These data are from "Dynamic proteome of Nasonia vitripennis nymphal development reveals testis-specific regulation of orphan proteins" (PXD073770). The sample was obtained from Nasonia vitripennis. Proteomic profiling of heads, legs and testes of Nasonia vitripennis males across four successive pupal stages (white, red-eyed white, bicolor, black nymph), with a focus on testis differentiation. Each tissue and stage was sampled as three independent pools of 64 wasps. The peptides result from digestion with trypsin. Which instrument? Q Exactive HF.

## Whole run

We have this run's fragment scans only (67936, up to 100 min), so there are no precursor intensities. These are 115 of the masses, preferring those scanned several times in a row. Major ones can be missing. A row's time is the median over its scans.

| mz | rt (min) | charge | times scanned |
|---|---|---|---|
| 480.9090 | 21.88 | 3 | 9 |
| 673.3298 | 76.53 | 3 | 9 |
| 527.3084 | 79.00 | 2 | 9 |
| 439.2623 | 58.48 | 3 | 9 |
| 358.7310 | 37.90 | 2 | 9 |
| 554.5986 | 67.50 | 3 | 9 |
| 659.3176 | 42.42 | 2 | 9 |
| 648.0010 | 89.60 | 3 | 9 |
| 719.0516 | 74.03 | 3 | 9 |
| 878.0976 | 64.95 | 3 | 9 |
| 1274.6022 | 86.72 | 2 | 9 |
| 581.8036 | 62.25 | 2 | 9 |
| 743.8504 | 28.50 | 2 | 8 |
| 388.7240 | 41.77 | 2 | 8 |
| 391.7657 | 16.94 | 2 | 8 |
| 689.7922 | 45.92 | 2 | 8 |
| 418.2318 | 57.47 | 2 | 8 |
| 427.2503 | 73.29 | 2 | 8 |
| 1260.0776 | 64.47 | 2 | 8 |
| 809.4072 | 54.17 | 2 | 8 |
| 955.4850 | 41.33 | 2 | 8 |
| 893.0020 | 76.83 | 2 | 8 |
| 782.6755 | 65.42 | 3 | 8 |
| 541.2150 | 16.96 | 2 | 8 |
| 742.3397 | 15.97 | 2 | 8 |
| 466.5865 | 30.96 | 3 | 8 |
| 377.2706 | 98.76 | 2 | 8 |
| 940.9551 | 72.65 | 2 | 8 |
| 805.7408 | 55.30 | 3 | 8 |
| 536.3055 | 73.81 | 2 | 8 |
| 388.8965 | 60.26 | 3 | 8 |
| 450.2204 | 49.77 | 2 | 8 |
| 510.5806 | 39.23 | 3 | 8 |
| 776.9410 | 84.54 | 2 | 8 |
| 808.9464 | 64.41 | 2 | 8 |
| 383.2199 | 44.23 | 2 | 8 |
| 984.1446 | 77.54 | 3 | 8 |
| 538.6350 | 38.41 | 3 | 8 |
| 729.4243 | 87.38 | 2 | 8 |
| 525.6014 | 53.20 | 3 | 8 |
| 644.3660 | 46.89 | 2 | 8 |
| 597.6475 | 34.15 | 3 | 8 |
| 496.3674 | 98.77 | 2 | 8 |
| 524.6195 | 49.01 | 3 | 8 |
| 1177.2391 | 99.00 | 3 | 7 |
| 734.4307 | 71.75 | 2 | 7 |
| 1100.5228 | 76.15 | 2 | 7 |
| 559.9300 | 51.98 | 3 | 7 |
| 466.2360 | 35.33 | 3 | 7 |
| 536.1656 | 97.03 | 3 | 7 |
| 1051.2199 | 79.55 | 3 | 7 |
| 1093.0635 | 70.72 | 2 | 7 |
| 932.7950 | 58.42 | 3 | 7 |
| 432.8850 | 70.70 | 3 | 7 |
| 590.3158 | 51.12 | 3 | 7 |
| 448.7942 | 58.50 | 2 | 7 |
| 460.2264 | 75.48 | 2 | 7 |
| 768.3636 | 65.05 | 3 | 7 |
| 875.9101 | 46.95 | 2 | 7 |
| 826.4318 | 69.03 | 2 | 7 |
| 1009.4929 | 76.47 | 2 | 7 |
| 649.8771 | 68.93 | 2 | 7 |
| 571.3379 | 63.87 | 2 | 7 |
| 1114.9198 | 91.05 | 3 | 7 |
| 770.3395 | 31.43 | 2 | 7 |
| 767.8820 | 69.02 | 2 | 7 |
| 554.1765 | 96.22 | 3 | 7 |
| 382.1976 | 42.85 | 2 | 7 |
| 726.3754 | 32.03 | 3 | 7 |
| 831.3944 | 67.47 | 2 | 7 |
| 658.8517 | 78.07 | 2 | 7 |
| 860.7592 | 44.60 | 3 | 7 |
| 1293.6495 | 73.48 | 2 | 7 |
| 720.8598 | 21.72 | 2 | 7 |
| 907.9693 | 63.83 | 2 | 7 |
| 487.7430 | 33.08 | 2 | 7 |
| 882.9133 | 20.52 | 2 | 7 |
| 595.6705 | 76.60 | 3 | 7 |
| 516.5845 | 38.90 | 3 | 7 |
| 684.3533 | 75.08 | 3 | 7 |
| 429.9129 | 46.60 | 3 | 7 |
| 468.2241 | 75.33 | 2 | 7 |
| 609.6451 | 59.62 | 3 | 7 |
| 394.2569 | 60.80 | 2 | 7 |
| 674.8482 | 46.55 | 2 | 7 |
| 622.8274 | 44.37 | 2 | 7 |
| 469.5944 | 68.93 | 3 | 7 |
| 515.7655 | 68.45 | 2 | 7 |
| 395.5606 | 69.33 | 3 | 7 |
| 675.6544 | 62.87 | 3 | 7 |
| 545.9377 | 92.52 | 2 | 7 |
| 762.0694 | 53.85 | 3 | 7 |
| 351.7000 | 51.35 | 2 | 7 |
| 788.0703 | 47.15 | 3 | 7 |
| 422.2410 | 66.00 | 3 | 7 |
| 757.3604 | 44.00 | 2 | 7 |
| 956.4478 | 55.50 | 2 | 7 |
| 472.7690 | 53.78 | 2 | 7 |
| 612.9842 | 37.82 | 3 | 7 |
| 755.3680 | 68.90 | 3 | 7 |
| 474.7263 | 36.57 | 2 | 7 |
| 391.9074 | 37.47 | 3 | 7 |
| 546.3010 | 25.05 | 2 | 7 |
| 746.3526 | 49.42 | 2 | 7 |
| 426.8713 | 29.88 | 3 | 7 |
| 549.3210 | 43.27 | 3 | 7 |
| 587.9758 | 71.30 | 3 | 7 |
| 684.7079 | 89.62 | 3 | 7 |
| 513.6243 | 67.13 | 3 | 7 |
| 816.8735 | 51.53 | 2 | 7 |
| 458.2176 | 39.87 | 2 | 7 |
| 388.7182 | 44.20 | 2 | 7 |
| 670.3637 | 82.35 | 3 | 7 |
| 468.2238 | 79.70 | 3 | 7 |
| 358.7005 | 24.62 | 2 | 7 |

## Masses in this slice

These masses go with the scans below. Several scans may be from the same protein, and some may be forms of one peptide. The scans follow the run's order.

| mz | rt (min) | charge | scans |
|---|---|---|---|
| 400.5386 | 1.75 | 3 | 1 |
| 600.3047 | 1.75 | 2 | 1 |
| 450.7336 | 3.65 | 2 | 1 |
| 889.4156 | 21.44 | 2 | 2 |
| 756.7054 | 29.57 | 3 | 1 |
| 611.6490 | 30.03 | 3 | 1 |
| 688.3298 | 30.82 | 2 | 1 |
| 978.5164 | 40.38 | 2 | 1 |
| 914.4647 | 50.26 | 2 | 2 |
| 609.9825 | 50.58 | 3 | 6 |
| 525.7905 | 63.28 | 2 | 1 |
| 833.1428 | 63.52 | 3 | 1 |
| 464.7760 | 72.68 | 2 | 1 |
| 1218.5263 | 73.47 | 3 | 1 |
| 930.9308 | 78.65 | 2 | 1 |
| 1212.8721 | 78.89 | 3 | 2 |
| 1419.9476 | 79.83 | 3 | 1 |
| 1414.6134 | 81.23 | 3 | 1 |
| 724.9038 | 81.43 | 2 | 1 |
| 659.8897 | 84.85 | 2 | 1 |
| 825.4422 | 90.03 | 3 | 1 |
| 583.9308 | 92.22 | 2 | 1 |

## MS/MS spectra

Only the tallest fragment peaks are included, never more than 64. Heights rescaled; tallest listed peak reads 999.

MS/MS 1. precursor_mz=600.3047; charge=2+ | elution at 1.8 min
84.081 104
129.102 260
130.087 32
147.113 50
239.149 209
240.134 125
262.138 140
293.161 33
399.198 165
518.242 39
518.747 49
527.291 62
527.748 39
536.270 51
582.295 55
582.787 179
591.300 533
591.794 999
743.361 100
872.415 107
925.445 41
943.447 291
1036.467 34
Explained peaks: 84.081: imm K-17, 129.102: y1-18, 130.087: y1-17, 147.113: y1, 239.149: b2-18, 240.134: b2-17, 262.138: y2, 399.198: y3, 518.242: b9-18^2, 518.747: b9-17^2, 527.291: y4, 536.270: y9^2, 591.300: prec-18^2, 591.794: prec-17^2, 743.361: y6, 872.415: y7, 925.445: y8-18, 943.447: y8, 1036.467: b9-17
Hits:
- QKAETDKHDK: 0.99
Protein: Heat shock protein 83 (A0A7M7J988)

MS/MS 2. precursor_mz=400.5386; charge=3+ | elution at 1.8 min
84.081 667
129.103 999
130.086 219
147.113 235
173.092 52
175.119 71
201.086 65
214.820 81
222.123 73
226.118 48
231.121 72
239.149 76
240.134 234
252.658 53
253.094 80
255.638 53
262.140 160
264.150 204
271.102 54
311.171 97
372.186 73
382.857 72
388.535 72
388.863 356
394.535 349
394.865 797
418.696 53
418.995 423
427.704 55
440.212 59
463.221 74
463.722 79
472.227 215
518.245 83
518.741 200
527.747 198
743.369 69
Same neutral mass as scan 1, at another charge and at about the same time. The peaks in common include that scan's y1, y2 and y6.
Explained peaks: 84.081: imm K-17, 129.103: y1-18, 130.086: y1-17, 147.113: y1, 173.092: internal AE-28, 201.086: internal AE, 239.149: b2-18, 240.134: b2-17, 253.094: internal HD, 255.638: y4-17^2, 262.140: y2, 264.150: y4^2, 311.171: b3-17, 372.186: y6^2, 394.535: prec-18^3, 394.865: prec-17^3, 427.704: y7-18^2, 440.212: b4-17, 463.221: y8-18^2, 463.722: y8-18^2 13C, 472.227: y8^2, 518.245: b9-18^2, 518.741: b9-17^2, 743.369: y6
Hits:
- QKAETDKHDK: 0.99
Protein: Heat shock protein 83 (A0A7M7J988)

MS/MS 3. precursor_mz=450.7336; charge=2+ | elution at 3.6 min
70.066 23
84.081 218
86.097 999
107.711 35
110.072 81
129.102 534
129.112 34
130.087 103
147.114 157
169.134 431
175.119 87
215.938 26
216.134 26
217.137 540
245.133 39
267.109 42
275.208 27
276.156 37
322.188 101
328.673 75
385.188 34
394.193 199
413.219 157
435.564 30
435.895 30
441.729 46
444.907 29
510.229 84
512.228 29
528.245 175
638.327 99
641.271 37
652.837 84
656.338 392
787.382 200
Explained peaks: 84.081: imm K-17, 86.097: imm L/I, 110.072: imm H, 129.102: y1-18, 130.087: y1-17, 147.114: y1, 217.137: a2, 245.133: b2, 267.109: internal HE, 276.156: y2, 328.673: y5^2, 385.188: y6-18^2, 394.193: y6^2, 413.219: y3, 441.729: prec-18^2, 510.229: y4-18, 512.228: internal MKDH, 528.245: y4, 638.327: y5-18, 656.338: y5, 787.382: y6
Hits:
- IMKDHEK: 0.99
Protein: Ubiquilin-like protein (100114641, A0A7M7HEF8)

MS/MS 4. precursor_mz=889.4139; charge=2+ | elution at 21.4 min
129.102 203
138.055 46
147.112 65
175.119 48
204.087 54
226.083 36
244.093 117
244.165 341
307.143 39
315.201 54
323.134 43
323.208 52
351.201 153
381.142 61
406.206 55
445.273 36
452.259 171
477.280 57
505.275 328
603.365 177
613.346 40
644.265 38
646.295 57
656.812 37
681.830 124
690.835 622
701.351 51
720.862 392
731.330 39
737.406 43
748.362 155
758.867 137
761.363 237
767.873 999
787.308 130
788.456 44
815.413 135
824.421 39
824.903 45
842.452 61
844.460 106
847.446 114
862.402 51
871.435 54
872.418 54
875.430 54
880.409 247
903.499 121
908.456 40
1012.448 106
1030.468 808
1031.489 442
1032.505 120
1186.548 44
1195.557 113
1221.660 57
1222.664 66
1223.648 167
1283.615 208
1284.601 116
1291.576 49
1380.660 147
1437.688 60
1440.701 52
Explained peaks: 129.102: y1-18, 147.112: y1, 226.083: b2-18, 244.093: b2, 244.165: y2, 315.201: y3, 323.134: b3-18, 351.201: internal PPGV, 381.142: b4-17, 406.206: internal PGPPG, 452.259: y4, 505.275: internal PGPPGV, 681.830: y14-18^2, 690.835: y14^2, 731.330: b8-17, 748.362: b8, 758.867: y16-18^2, 761.363: y7, 767.873: y16^2, 824.903: y17^2, 880.409: prec-18^2, 1012.448: y10-18, 1030.468: y10, 1186.548: y12, 1283.615: y13, 1380.660: y14, 1437.688: y15
Hits:
- ENPGPPGVPGDHGDHAPK: 0.99
Protein: Gamma-aminobutyric acid receptor subunit beta (A0A7M7IY59)

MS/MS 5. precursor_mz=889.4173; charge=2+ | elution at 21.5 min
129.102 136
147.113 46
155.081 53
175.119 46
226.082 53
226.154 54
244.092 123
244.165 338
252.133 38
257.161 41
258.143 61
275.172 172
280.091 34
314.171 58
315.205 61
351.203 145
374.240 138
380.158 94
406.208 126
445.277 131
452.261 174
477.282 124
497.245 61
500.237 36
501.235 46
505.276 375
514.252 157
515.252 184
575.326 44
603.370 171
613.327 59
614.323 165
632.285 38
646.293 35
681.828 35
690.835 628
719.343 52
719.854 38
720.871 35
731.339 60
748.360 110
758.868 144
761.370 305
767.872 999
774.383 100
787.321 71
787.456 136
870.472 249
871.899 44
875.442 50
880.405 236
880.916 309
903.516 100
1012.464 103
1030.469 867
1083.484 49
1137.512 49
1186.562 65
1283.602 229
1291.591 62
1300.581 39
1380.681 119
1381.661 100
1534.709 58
Same precursor as scan 4 and at about the same time. Recurring here: scan 4's y3, y4, y7, y10, y12, y13, y14^2 and y16^2.
Explained peaks: 129.102: y1-18, 147.113: y1, 155.081: internal PG, 226.082: b2-18, 226.154: y2-18, 244.092: b2, 244.165: y2, 252.133: internal PGP, 315.205: y3, 351.203: internal PPGV, 380.158: b4-18, 406.208: internal PGPPG, 452.261: y4, 505.276: internal PGPPGV, 681.828: y14-18^2, 690.835: y14^2, 719.343: y15^2, 731.339: b8-17, 748.360: b8, 758.868: y16-18^2, 761.370: y7, 767.872: y16^2, 880.405: prec-18^2, 1012.464: y10-18, 1030.469: y10, 1186.562: y12, 1283.602: y13
Hits:
- ENPGPPGVPGDHGDHAPK: 0.99
Protein: Gamma-aminobutyric acid receptor subunit beta (A0A7M7IY59)

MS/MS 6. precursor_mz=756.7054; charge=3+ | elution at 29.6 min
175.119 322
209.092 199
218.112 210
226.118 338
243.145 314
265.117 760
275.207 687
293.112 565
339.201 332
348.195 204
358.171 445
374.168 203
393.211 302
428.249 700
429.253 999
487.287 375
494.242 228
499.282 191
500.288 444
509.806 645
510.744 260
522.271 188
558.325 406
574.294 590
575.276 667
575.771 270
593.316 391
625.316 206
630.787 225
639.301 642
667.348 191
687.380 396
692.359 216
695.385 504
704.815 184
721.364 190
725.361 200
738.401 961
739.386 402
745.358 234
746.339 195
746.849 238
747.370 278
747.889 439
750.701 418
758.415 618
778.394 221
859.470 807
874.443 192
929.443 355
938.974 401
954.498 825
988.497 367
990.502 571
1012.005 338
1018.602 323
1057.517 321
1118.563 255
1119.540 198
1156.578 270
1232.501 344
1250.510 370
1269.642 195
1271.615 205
Explained peaks: 265.117: a2, 275.207: y2, 293.112: b2, 348.195: y6^2, 358.171: internal KND, 374.168: b3-18, 487.287: y4, 509.806: y9^2, 558.325: y5, 695.385: y6, 750.701: prec-18^3, 874.443: y15^2, 938.974: y16^2, 988.497: y17^2, 1018.602: y9, 1232.501: b10-18, 1250.510: b10
Hits:
- EYVEENEKNDPLIHAPDKK: 0.90
Protein: Guanine nucleotide-binding protein subunit gamma (100119367, A0A7M7G6J0)
Probably co-isolated: RAEHVGQQNEQMTAIAQEAR, 3+, precursor 756.37. Ions: 175.119: y1, 574.294: y5, 593.316: b5, 687.380: y6, 758.415: y7, 778.394: b7, 990.502: y9, 1118.563: y10

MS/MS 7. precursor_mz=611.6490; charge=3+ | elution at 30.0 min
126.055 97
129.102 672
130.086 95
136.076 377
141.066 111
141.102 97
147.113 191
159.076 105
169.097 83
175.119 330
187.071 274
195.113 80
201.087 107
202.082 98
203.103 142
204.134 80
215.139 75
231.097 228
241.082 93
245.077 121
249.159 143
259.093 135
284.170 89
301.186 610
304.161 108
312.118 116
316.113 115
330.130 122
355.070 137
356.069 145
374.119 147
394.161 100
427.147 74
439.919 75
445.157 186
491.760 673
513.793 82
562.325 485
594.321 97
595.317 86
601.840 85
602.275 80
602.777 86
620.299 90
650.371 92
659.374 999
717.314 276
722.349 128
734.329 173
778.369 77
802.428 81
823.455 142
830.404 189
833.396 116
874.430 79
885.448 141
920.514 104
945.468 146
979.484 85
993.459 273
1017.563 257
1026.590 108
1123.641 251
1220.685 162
Explained peaks: 129.102: y1-18, 130.086: y1-17, 147.113: y1, 159.076: a2, 187.071: b2, 204.134: y2, 301.186: y3, 312.118: internal EEA-18, 316.113: b3, 330.130: internal EEA, 374.119: internal DEE, 427.147: b4-18, 445.157: b4, 513.793: y9^2, 562.325: y10^2, 659.374: y12^2, 1026.590: y9, 1123.641: y10, 1220.685: y11
Hits:
- ADEEAPPPPQHLIHPGK: 0.99
Protein: Gamma-aminobutyric acid receptor subunit beta (A0A7M7IY59)
Probably co-isolated: TEYLSNPDER, 2+, precursor 612.28. Ions: 175.119: y1, 231.097: b2, 304.161: y2, 394.161: b3, 717.314: y6, 830.404: y7, 993.459: y8

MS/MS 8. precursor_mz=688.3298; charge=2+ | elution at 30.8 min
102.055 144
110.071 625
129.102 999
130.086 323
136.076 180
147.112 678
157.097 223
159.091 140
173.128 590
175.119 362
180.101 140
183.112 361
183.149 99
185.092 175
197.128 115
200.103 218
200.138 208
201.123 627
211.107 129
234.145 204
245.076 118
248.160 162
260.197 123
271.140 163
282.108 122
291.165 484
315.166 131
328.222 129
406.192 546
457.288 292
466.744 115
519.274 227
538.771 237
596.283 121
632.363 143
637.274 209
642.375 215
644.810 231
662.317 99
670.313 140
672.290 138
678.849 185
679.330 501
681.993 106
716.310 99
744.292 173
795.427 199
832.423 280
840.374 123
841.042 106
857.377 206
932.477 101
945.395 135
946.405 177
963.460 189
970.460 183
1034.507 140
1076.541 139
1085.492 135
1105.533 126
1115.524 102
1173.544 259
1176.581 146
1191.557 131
Explained peaks: 129.102: y1-18, 130.086: y1-17, 147.112: y1, 183.112: b2-17, 200.138: b2, 234.145: y2, 315.166: b3, 679.330: prec-18^2, 744.292: b7-18
Hits:
- KADDAM[Oxidation]NSPVPSK: 0.55
Protein: C-type lectin domain-containing protein (A0A7M7QLH5), if the peptide is right

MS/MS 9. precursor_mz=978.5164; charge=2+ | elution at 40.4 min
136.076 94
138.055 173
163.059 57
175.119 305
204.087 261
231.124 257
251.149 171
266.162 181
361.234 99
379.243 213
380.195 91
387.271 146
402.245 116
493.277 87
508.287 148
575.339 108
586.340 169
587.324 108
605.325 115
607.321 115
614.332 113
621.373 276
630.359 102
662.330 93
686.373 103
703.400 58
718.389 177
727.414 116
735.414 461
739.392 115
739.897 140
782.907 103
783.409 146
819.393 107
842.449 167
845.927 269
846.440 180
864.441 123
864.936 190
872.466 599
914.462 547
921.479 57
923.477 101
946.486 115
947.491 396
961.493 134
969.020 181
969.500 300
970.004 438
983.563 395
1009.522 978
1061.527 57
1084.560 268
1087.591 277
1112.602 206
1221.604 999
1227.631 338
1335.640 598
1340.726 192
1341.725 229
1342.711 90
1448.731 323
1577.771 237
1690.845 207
Explained peaks: 175.119: y1, 251.149: internal HL, 266.162: b2, 361.234: b3-18, 379.243: b3, 380.195: internal HLE, 402.245: y3, 493.277: internal HLEI, 508.287: b4, 621.373: b5, 662.330: y5, 718.389: b6-17, 735.414: b6, 845.927: y14^2, 872.466: y7, 914.462: y15^2, 947.491: b8, 969.500: prec-18^2, 970.004: prec-17^2, 1009.522: y8, 1084.560: b9, 1221.604: y10, 1335.640: y11, 1448.731: y12, 1577.771: y13, 1690.845: y14
Hits:
- KHLEINPDHPIMENLR: 0.90
Protein: Heat shock protein 83 (A0A7M7J988)
Probably co-isolated: ILYSHLDEPQKQDIVR, 2+, precursor 977.52. Ions: 387.271: y3, 614.332: b5, 630.359: y5, 727.414: b6, 983.563: y8, 1112.602: y9, 1227.631: y10

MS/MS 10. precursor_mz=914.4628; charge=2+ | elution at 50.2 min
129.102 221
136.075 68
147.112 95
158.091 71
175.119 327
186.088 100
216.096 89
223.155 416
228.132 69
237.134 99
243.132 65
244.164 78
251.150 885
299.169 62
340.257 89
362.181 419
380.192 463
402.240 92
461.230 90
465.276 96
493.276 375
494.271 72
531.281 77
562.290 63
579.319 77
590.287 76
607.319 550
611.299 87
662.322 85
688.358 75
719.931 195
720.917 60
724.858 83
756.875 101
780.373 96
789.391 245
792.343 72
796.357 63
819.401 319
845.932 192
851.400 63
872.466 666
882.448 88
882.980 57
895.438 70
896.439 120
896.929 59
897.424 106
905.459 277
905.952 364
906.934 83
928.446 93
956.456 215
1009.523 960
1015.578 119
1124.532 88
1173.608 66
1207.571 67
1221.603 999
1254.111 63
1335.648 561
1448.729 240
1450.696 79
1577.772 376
Compared with scan 9, this peptide measures about 128.11 Da lighter. Shared peaks include that scan's y5, y7, y8, y10, y11, y12, y13 and y14^2. Moved by the same mass: that scan's b5 to 493.276 (b4 here), b6 to 607.319 (b5 here), b8 to 819.401 (b7 here), b9 to 956.456 (b8 here).
Explained peaks: 158.091: y1-17, 175.119: y1, 223.155: a2, 228.132: internal IN, 243.132: internal LE, 251.150: b2, 362.181: b3-18, 380.192: b3, 493.276: b4, 590.287: b5-17, 607.319: b5, 611.299: y10^2, 662.322: y5, 789.391: y13^2, 819.401: b7, 845.932: y14^2, 872.466: y7, 905.459: prec-18^2, 905.952: prec-17^2, 956.456: b8, 1009.523: y8, 1221.603: y10, 1335.648: y11, 1448.729: y12, 1577.772: y13
Hits:
- HLEINPDHPIMENLR: 0.99
Protein: Heat shock protein 83 (A0A7M7J988)

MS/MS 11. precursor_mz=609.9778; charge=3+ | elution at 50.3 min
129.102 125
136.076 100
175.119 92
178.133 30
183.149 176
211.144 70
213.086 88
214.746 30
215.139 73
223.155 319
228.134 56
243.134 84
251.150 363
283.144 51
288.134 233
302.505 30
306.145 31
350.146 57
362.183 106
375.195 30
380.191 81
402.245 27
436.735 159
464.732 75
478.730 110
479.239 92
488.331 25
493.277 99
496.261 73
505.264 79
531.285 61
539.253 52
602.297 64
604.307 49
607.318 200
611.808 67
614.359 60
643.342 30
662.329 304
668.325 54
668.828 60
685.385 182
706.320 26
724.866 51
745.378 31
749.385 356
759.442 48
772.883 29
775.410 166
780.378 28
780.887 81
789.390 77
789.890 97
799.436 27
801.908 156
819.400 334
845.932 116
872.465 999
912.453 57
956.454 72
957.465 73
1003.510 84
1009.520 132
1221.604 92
Same neutral mass as scan 10, at another charge and at about the same time. Shared peaks include scan 10's b8, y1, y5, y7, y8, y10, y13^2 and y14^2.
Explained peaks: 175.119: y1, 183.149: internal PI-28, 211.144: internal PI, 213.086: internal PD, 215.139: internal LE-28, 223.155: a2, 228.134: internal IN, 243.134: internal LE, 251.150: b2, 350.146: internal PDH, 362.183: b3-18, 380.191: b3, 402.245: y3, 436.735: y7^2, 478.730: b8^2, 479.239: internal HPIM, 493.277: b4, 496.261: y8-18^2, 505.264: y8^2, 531.285: y4, 602.297: y10-18^2, 604.307: prec-17^3, 607.318: b5, 662.329: y5, 668.325: y11^2, 668.828: y11^2 13C, 724.866: y12^2, 775.410: y6, 780.378: y13-18^2, 789.390: y13^2, 789.890: y13^2 13C, 819.400: b7, 845.932: y14^2, 872.465: y7, 956.454: b8, 957.465: b8 13C, 1009.520: y8, 1221.604: y10
Hits:
- HLEINPDHPIMENLR: 0.99
Protein: Heat shock protein 83 (A0A7M7J988)

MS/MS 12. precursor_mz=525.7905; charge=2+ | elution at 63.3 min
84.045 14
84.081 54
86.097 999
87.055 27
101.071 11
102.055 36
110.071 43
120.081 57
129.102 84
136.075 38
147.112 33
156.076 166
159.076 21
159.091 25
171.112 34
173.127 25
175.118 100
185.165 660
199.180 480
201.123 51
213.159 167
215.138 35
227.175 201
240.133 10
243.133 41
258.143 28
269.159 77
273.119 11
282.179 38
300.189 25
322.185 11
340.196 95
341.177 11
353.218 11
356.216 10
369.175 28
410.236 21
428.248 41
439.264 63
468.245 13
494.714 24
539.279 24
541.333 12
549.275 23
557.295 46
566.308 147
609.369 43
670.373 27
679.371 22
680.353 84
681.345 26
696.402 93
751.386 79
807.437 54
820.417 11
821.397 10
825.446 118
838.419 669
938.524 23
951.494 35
Explained peaks: 86.097: imm L/I, 87.055: imm N, 120.081: imm F, 159.076: internal SA, 173.127: internal IS-28, 175.118: y1, 185.165: a2, 201.123: internal IS, 213.159: b2, 273.119: internal SAN, 282.179: b3-18, 300.189: b3, 322.185: y2, 353.218: b4-18, 468.245: b5-17, 549.275: y4-17, 566.308: y4, 680.353: y5, 751.386: y6, 821.397: y7-17, 838.419: y7, 951.494: y8
Hits:
- VISANPFFR: 0.99
Protein: Ubiquilin-like protein (100114641, A0A7M7HEF8)
Probably co-isolated: LLESGLVAIH, 2+, precursor 526.31. Ions: 156.076: y1, 227.175: b2, 269.159: y2, 340.196: y3, 356.216: b3, 439.264: y4, 609.369: y6, 696.402: y7, 825.446: y8, 938.524: y9

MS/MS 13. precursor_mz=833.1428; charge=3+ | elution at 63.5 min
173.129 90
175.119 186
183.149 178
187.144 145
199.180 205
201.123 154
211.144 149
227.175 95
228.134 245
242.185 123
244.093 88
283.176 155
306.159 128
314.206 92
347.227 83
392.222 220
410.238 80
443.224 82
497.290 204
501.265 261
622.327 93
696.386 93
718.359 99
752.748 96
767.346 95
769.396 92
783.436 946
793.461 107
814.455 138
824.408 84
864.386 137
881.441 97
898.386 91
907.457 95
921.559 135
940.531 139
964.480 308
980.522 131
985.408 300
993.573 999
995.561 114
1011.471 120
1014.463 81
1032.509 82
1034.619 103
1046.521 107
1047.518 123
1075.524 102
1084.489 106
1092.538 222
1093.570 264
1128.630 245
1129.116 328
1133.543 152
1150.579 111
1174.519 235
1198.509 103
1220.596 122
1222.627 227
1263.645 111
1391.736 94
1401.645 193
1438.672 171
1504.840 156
Explained peaks: 242.185: b2, 283.176: internal PGK, 392.222: y7^2, 410.238: internal PALQ, 497.290: y9^2, 501.265: y4, 696.386: b15^2, 752.748: y23^3, 783.436: y7, 921.559: b10, 993.573: y9, 1034.619: b11, 1128.630: y23^2, 1391.736: b15, 1504.840: b16
Hits:
- KIPALQAAGALGQDGLPLPGKPEQK: 0.90
Protein: RING-type domain-containing protein (100123136, A0A7M7GBP8)

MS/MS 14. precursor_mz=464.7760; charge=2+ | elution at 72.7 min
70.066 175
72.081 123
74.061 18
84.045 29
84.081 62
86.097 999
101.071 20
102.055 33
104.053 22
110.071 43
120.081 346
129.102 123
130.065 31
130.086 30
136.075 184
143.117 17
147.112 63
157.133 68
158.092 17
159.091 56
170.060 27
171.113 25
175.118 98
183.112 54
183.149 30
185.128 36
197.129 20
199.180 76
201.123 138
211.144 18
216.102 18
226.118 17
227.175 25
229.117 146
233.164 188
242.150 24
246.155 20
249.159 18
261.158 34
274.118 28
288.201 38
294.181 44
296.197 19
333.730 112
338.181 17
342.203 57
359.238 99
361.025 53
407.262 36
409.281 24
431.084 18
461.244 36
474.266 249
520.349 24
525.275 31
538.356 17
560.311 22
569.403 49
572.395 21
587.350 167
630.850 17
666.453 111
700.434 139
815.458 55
Explained peaks: 86.097: imm L/I, 157.133: internal IA-28, 158.092: y1-17, 175.118: y1, 185.128: internal IA, 199.180: internal LI-28, 201.123: a2, 227.175: internal LI, 229.117: b2, 246.155: y2, 294.181: y5^2, 342.203: b3, 359.238: y3, 474.266: y4, 587.350: y5, 700.434: y6, 815.458: y7
Hits:
- LDLIDIAR: 0.99
Protein: Glycosyl transferase CAP10 domain-containing protein (A0A7M7GDG1)

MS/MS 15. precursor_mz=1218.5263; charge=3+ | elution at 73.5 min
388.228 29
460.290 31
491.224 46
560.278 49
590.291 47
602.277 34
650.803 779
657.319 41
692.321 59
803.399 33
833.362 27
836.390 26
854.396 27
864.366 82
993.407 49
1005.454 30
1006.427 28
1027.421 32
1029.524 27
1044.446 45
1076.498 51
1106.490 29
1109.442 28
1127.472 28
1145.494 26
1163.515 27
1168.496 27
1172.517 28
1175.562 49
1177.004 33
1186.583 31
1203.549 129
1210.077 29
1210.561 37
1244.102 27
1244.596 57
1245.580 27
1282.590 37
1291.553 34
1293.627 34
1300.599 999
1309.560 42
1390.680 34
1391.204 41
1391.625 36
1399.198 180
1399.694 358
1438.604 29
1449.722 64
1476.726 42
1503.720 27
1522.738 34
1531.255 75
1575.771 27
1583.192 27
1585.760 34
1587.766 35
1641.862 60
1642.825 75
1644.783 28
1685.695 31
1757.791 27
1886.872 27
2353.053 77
Explained peaks: 602.277: y11^2, 650.803: y12^2, 692.321: y6, 833.362: b8, 864.366: y8, 993.407: y9, 1106.490: y10, 1109.442: b10, 1127.472: b20^2, 1163.515: y21-18^2, 1168.496: b21-17^2, 1172.517: y21^2, 1177.004: b21^2, 1203.549: y11, 1282.590: y12-18, 1291.553: b12-18, 1300.599: y12, 1309.560: b12, 1438.604: b13, 1757.791: y16
Hits:
- LGLGFDDDEM[Oxidation]TVEEEKADNEVPPLEGDTEEASR picked at isotope +1: 0.85
Protein: Heat shock protein 83 (A0A7M7J988)

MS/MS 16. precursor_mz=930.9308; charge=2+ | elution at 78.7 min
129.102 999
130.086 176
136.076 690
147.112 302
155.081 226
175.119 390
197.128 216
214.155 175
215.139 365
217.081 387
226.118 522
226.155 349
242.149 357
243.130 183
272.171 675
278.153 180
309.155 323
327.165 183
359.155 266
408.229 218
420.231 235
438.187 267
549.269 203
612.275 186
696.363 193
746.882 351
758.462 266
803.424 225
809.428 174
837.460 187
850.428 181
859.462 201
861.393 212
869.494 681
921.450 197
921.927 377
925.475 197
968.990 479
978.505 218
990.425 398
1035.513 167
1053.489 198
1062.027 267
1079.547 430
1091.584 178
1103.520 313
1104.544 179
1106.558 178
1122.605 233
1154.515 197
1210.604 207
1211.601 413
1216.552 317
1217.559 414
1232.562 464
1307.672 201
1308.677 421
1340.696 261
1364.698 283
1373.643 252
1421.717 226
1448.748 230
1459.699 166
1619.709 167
Explained peaks: 136.076: imm Y, 175.119: y1, 214.155: a2, 242.149: b2, 612.275: b5-17, 861.393: y7, 921.927: prec-18^2, 990.425: y8, 1103.520: y9, 1217.559: b10-17, 1232.562: y10, 1459.699: y12, 1619.709: y13
Hits:
- QLC[Carbamidomethyl]NIEIESFGYTMR: 0.99
Protein: Gamma-aminobutyric acid receptor subunit beta (A0A7M7IY59)

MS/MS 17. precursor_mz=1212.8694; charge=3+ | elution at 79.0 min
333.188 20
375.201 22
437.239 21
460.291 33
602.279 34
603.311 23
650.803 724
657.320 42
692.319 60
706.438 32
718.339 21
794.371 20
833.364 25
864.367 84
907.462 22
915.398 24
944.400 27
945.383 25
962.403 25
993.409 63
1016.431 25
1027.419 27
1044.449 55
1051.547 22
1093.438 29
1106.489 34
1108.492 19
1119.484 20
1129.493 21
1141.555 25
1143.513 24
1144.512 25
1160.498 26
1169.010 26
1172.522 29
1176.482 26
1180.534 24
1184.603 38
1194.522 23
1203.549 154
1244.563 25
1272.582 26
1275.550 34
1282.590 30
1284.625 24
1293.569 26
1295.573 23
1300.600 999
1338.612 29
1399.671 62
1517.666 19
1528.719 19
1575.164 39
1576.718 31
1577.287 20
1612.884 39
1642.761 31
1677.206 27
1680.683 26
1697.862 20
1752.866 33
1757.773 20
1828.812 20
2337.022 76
Explained peaks: 333.188: y3, 375.201: internal GLGF, 437.239: internal PPLE, 602.279: y11^2, 603.311: b6, 650.803: y12^2, 692.319: y6, 718.339: b7, 833.364: b8, 864.367: y8, 944.400: b9-18, 962.403: b9, 993.409: y9, 1093.438: b10, 1106.489: y10, 1119.484: b20^2, 1160.498: b21-17^2, 1169.010: b21^2, 1172.522: y21^2, 1176.482: b11-18, 1203.549: y11, 1272.582: y23^2, 1275.550: b12-18, 1282.590: y12-18, 1293.569: b12, 1300.600: y12, 1399.671: y13, 1517.666: y27^2, 1528.719: y14, 1575.164: y28^2, 1642.761: y15, 1677.206: y30^2, 1680.683: b15, 1757.773: y16, 1828.812: y17, 2337.022: b21
Hits:
- LGLGFDDDEMTVEEEKADNEVPPLEGDTEEASR: 0.99
Protein: Heat shock protein 83 (A0A7M7J988)

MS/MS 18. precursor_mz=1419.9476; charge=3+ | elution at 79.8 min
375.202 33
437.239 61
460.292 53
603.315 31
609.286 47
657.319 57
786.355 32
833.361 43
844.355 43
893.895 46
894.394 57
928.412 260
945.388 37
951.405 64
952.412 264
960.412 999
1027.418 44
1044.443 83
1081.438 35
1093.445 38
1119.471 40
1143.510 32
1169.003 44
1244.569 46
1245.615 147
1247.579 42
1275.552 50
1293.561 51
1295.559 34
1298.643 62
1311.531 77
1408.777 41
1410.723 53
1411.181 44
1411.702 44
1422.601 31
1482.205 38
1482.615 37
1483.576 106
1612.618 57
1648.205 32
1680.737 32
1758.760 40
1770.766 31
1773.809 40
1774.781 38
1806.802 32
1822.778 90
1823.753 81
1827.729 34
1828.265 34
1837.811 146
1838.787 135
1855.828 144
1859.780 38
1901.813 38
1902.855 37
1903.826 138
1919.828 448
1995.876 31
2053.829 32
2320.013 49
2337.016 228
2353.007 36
Explained peaks: 375.202: internal GLGF, 437.239: internal PPLE, 603.315: b6, 609.286: internal PPLEGD, 833.361: b8, 928.412: y17-64^2, 951.405: y17-18^2, 952.412: y8, 960.412: y17^2, 1081.438: y9, 1093.445: b10, 1119.471: b20^2, 1169.003: b21^2, 1275.552: b12-18, 1293.561: b12, 1311.531: y11, 1422.601: b13, 1483.576: y13, 1612.618: y14, 1758.760: y16-64, 1822.778: y16, 1901.813: y17-18, 1919.828: y17, 2320.013: b21-17, 2337.016: b21
Hits:
- LGLGFDDDEMTVEEEKADNEVPPLEGDTEEASRM[Oxidation]EEVD picked at isotope +2: 0.90
Protein: Heat shock protein 83 (A0A7M7J988)

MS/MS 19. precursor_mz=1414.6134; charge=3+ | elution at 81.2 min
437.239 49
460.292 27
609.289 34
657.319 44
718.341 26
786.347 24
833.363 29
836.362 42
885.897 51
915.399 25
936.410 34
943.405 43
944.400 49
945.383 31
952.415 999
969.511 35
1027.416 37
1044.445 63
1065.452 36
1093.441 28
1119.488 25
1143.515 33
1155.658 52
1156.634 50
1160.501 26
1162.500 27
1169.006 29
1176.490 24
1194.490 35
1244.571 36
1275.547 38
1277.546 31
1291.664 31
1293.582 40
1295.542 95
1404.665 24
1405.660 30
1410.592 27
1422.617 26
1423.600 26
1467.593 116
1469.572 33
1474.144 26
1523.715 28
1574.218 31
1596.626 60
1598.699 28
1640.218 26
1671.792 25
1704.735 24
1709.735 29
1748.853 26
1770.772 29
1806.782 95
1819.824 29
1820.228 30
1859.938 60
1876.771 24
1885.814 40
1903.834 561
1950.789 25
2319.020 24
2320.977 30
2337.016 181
Explained peaks: 437.239: internal PPLE, 609.289: internal PPLEGD, 718.341: b7, 833.363: b8, 936.410: y8, 943.405: y17-18^2, 944.400: b9-18, 952.415: y17^2, 1065.452: y9, 1093.441: b10, 1119.488: b20^2, 1160.501: b21-17^2, 1169.006: b21^2, 1176.490: b11-18, 1194.490: b11, 1275.547: b12-18, 1277.546: y11-18, 1293.582: b12, 1295.542: y11, 1410.592: y12, 1422.617: b13, 1467.593: y13, 1474.144: y26^2, 1574.218: y28^2, 1596.626: y14, 1709.735: y15, 1806.782: y16, 1876.771: y33^2, 1885.814: y17-18, 1903.834: y17, 2319.020: b21-18, 2337.016: b21
Hits:
- LGLGFDDDEMTVEEEKADNEVPPLEGDTEEASRMEEVD picked at isotope +2: 0.90
Protein: Heat shock protein 83 (A0A7M7J988)

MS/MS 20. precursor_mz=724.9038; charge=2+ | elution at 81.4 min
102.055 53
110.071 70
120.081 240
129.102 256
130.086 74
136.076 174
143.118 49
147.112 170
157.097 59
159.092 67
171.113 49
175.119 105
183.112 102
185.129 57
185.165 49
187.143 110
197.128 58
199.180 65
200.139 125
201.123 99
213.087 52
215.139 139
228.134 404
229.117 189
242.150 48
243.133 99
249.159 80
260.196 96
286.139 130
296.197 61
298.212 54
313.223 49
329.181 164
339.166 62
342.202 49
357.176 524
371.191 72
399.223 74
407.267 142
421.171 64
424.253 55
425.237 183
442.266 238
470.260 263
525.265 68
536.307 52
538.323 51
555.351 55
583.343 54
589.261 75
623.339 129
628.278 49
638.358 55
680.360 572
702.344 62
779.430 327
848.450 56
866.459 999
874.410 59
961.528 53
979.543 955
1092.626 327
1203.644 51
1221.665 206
Explained peaks: 102.055: imm E, 120.081: imm F, 129.102: y1-18, 130.086: y1-17, 147.112: y1, 157.097: internal GV, 183.112: internal LS-18, 200.139: a3, 201.123: internal LS, 215.139: internal EI-28, 228.134: b3, 229.117: internal VE, 243.133: internal EI, 260.196: y2, 286.139: internal GVE, 329.181: a4, 339.166: b4-18, 342.202: internal VEI, 357.176: b4, 399.223: internal GVEI, 407.267: y3, 421.171: internal GSEF, 442.266: a5, 470.260: b5, 536.307: y4, 555.351: a6, 583.343: b6, 623.339: y5, 680.360: y6, 779.430: y7, 848.450: y8-18, 866.459: y8, 961.528: y9-18, 979.543: y9, 1092.626: y10, 1221.665: y11
Hits:
- AGVEILSVGSEFIK: 0.99
Protein: Gamma-aminobutyric acid receptor subunit beta (A0A7M7IY59)

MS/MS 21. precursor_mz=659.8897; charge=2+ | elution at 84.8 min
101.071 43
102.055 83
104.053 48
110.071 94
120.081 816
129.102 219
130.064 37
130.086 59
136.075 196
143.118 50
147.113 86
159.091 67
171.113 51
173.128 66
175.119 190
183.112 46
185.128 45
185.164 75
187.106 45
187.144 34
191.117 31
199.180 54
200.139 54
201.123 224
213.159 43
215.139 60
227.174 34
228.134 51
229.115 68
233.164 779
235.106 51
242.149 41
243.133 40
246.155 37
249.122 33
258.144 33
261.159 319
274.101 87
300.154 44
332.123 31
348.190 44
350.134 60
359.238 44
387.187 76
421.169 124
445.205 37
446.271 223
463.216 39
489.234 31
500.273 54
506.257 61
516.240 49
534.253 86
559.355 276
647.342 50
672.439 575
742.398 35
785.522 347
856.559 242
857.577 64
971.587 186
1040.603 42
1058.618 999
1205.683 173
Explained peaks: 120.081: imm F, 173.128: internal LS-28, 175.119: y1, 183.112: internal LS-18, 185.128: internal AI, 199.180: internal IL-28, 201.123: internal LS, 227.174: internal IL, 233.164: a2, 235.106: internal FS, 246.155: y2, 261.159: b2, 274.101: internal SDA, 300.154: internal DAI, 332.123: internal FSD-18, 348.190: b3, 350.134: internal FSD, 359.238: y3, 387.187: internal SDAI, 421.169: internal FSDA, 445.205: b4-18, 446.271: y4, 463.216: b4, 506.257: a5, 516.240: b5-18, 534.253: b5, 559.355: y5, 647.342: b6, 672.439: y6, 785.522: y7, 856.559: y8, 971.587: y9, 1040.603: y10-18, 1058.618: y10, 1205.683: y11
Hits:
- IFSDAILLSLAR: 0.99
Protein: Glycosyl transferase CAP10 domain-containing protein (A0A7M7GDG1)

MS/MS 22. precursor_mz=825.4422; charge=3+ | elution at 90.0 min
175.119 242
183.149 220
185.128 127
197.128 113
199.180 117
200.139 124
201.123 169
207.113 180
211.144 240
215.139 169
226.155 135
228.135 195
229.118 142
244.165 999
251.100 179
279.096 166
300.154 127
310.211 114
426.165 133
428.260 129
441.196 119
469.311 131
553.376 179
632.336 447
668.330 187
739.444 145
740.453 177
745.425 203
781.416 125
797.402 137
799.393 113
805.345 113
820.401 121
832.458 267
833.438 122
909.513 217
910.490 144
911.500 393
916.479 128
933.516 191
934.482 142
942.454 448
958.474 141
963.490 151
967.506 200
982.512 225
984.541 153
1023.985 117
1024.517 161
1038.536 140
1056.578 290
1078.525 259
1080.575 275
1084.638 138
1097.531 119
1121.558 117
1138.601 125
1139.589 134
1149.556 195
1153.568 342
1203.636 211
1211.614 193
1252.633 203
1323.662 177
Explained peaks: 226.155: b4-18^2, 244.165: y2, 310.211: internal PLV, 441.196: internal PDVE, 469.311: b4, 553.376: y5, 739.444: y6, 740.453: y6 13C, 781.416: b13^2, 909.513: b8, 911.500: y8, 1056.578: b9, 1203.636: b10, 1252.633: y11-17
Hits:
- KINLPDVEFFMNLGDWPLVPK picked at isotope +2: 0.90
Protein: Glycosyl transferase CAP10 domain-containing protein (A0A7M7GDG1)

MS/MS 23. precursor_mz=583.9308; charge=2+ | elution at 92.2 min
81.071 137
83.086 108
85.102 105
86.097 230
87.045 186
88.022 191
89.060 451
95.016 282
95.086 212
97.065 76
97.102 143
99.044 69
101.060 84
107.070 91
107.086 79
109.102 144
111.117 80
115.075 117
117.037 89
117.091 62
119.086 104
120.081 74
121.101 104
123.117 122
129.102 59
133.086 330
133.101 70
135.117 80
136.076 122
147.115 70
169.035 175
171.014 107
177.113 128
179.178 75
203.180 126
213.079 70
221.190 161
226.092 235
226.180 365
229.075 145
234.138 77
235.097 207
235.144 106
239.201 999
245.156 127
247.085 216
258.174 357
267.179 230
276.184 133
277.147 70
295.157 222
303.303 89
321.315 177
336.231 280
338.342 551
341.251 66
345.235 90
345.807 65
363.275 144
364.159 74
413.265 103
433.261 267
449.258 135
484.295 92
Explained peaks: none
Hits: no peptide assigned

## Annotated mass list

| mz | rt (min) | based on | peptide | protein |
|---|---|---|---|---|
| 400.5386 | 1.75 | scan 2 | QKAETDKHDK | Heat shock protein 83 (A0A7M7J988) |
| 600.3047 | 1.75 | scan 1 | QKAETDKHDK | Heat shock protein 83 (A0A7M7J988) |
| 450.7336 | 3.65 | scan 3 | IMKDHEK | Ubiquilin-like protein (A0A7M7HEF8) |
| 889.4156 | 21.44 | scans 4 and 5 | ENPGPPGVPGDHGDHAPK | Gamma-aminobutyric acid receptor subunit beta (A0A7M7IY59) |
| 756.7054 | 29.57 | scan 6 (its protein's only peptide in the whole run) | EYVEENEKNDPLIHAPDKK | Guanine nucleotide-binding protein subunit gamma (A0A7M7G6J0) (rests on one peptide) |
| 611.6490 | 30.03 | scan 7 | ADEEAPPPPQHLIHPGK | Gamma-aminobutyric acid receptor subunit beta (A0A7M7IY59) |
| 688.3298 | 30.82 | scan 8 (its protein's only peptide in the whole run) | KADDAM[Oxidation]NSPVPSK (uncertain) | C-type lectin domain-containing protein (A0A7M7QLH5), if the peptide is right (rests on one peptide) |
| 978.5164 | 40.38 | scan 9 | KHLEINPDHPIMENLR | Heat shock protein 83 (A0A7M7J988) |
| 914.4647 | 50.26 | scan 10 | HLEINPDHPIMENLR | Heat shock protein 83 (A0A7M7J988) |
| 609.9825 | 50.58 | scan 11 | HLEINPDHPIMENLR | Heat shock protein 83 (A0A7M7J988) |
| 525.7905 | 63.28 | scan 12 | VISANPFFR | Ubiquilin-like protein (A0A7M7HEF8) |
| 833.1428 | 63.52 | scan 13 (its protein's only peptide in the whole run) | KIPALQAAGALGQDGLPLPGKPEQK | RING-type domain-containing protein (A0A7M7GBP8) (rests on one peptide) |
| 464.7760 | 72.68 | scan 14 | LDLIDIAR | Glycosyl transferase CAP10 domain-containing protein (A0A7M7GDG1) |
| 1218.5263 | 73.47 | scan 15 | LGLGFDDDEM[Oxidation]TVEEEKADNEVPPLEGDTEEASR picked at isotope +1 | Heat shock protein 83 (A0A7M7J988) |
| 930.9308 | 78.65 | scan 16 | QLC[Carbamidomethyl]NIEIESFGYTMR | Gamma-aminobutyric acid receptor subunit beta (A0A7M7IY59) |
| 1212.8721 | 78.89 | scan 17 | LGLGFDDDEMTVEEEKADNEVPPLEGDTEEASR | Heat shock protein 83 (A0A7M7J988) |
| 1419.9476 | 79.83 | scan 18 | LGLGFDDDEMTVEEEKADNEVPPLEGDTEEASRM[Oxidation]EEVD picked at isotope +2 | Heat shock protein 83 (A0A7M7J988) |
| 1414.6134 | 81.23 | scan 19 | LGLGFDDDEMTVEEEKADNEVPPLEGDTEEASRMEEVD picked at isotope +2 | Heat shock protein 83 (A0A7M7J988) |
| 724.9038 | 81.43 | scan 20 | AGVEILSVGSEFIK | Gamma-aminobutyric acid receptor subunit beta (A0A7M7IY59) |
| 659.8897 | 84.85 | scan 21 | IFSDAILLSLAR | Glycosyl transferase CAP10 domain-containing protein (A0A7M7GDG1) |
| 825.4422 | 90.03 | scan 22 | KINLPDVEFFMNLGDWPLVPK picked at isotope +2 | Glycosyl transferase CAP10 domain-containing protein (A0A7M7GDG1) |
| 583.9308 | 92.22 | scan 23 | unassigned | - |

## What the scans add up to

- Scans 1, 2, 9, 10, 11, 15, 17, 18 and 19: 5 peptides of Heat shock protein 83 (A0A7M7J988). These scans cover residues 622-647 and 684-721 of its 721 residues.
- Scans 3 and 12: 2 peptides of Ubiquilin-like protein (100114641, A0A7M7HEF8). These scans cover residues 58-64 and 353-361 of its 532 residues.
- Scans 4, 5, 7, 16 and 20: 4 peptides of Gamma-aminobutyric acid receptor subunit beta (A0A7M7IY59). These scans cover residues 110-123, 182-196, 408-425 and 459-475 of its 550 residues.
- Scans 14, 21 and 22: 3 peptides of Glycosyl transferase CAP10 domain-containing protein (A0A7M7GDG1). These scans cover residues 221-253 and 324-331 of its 507 residues.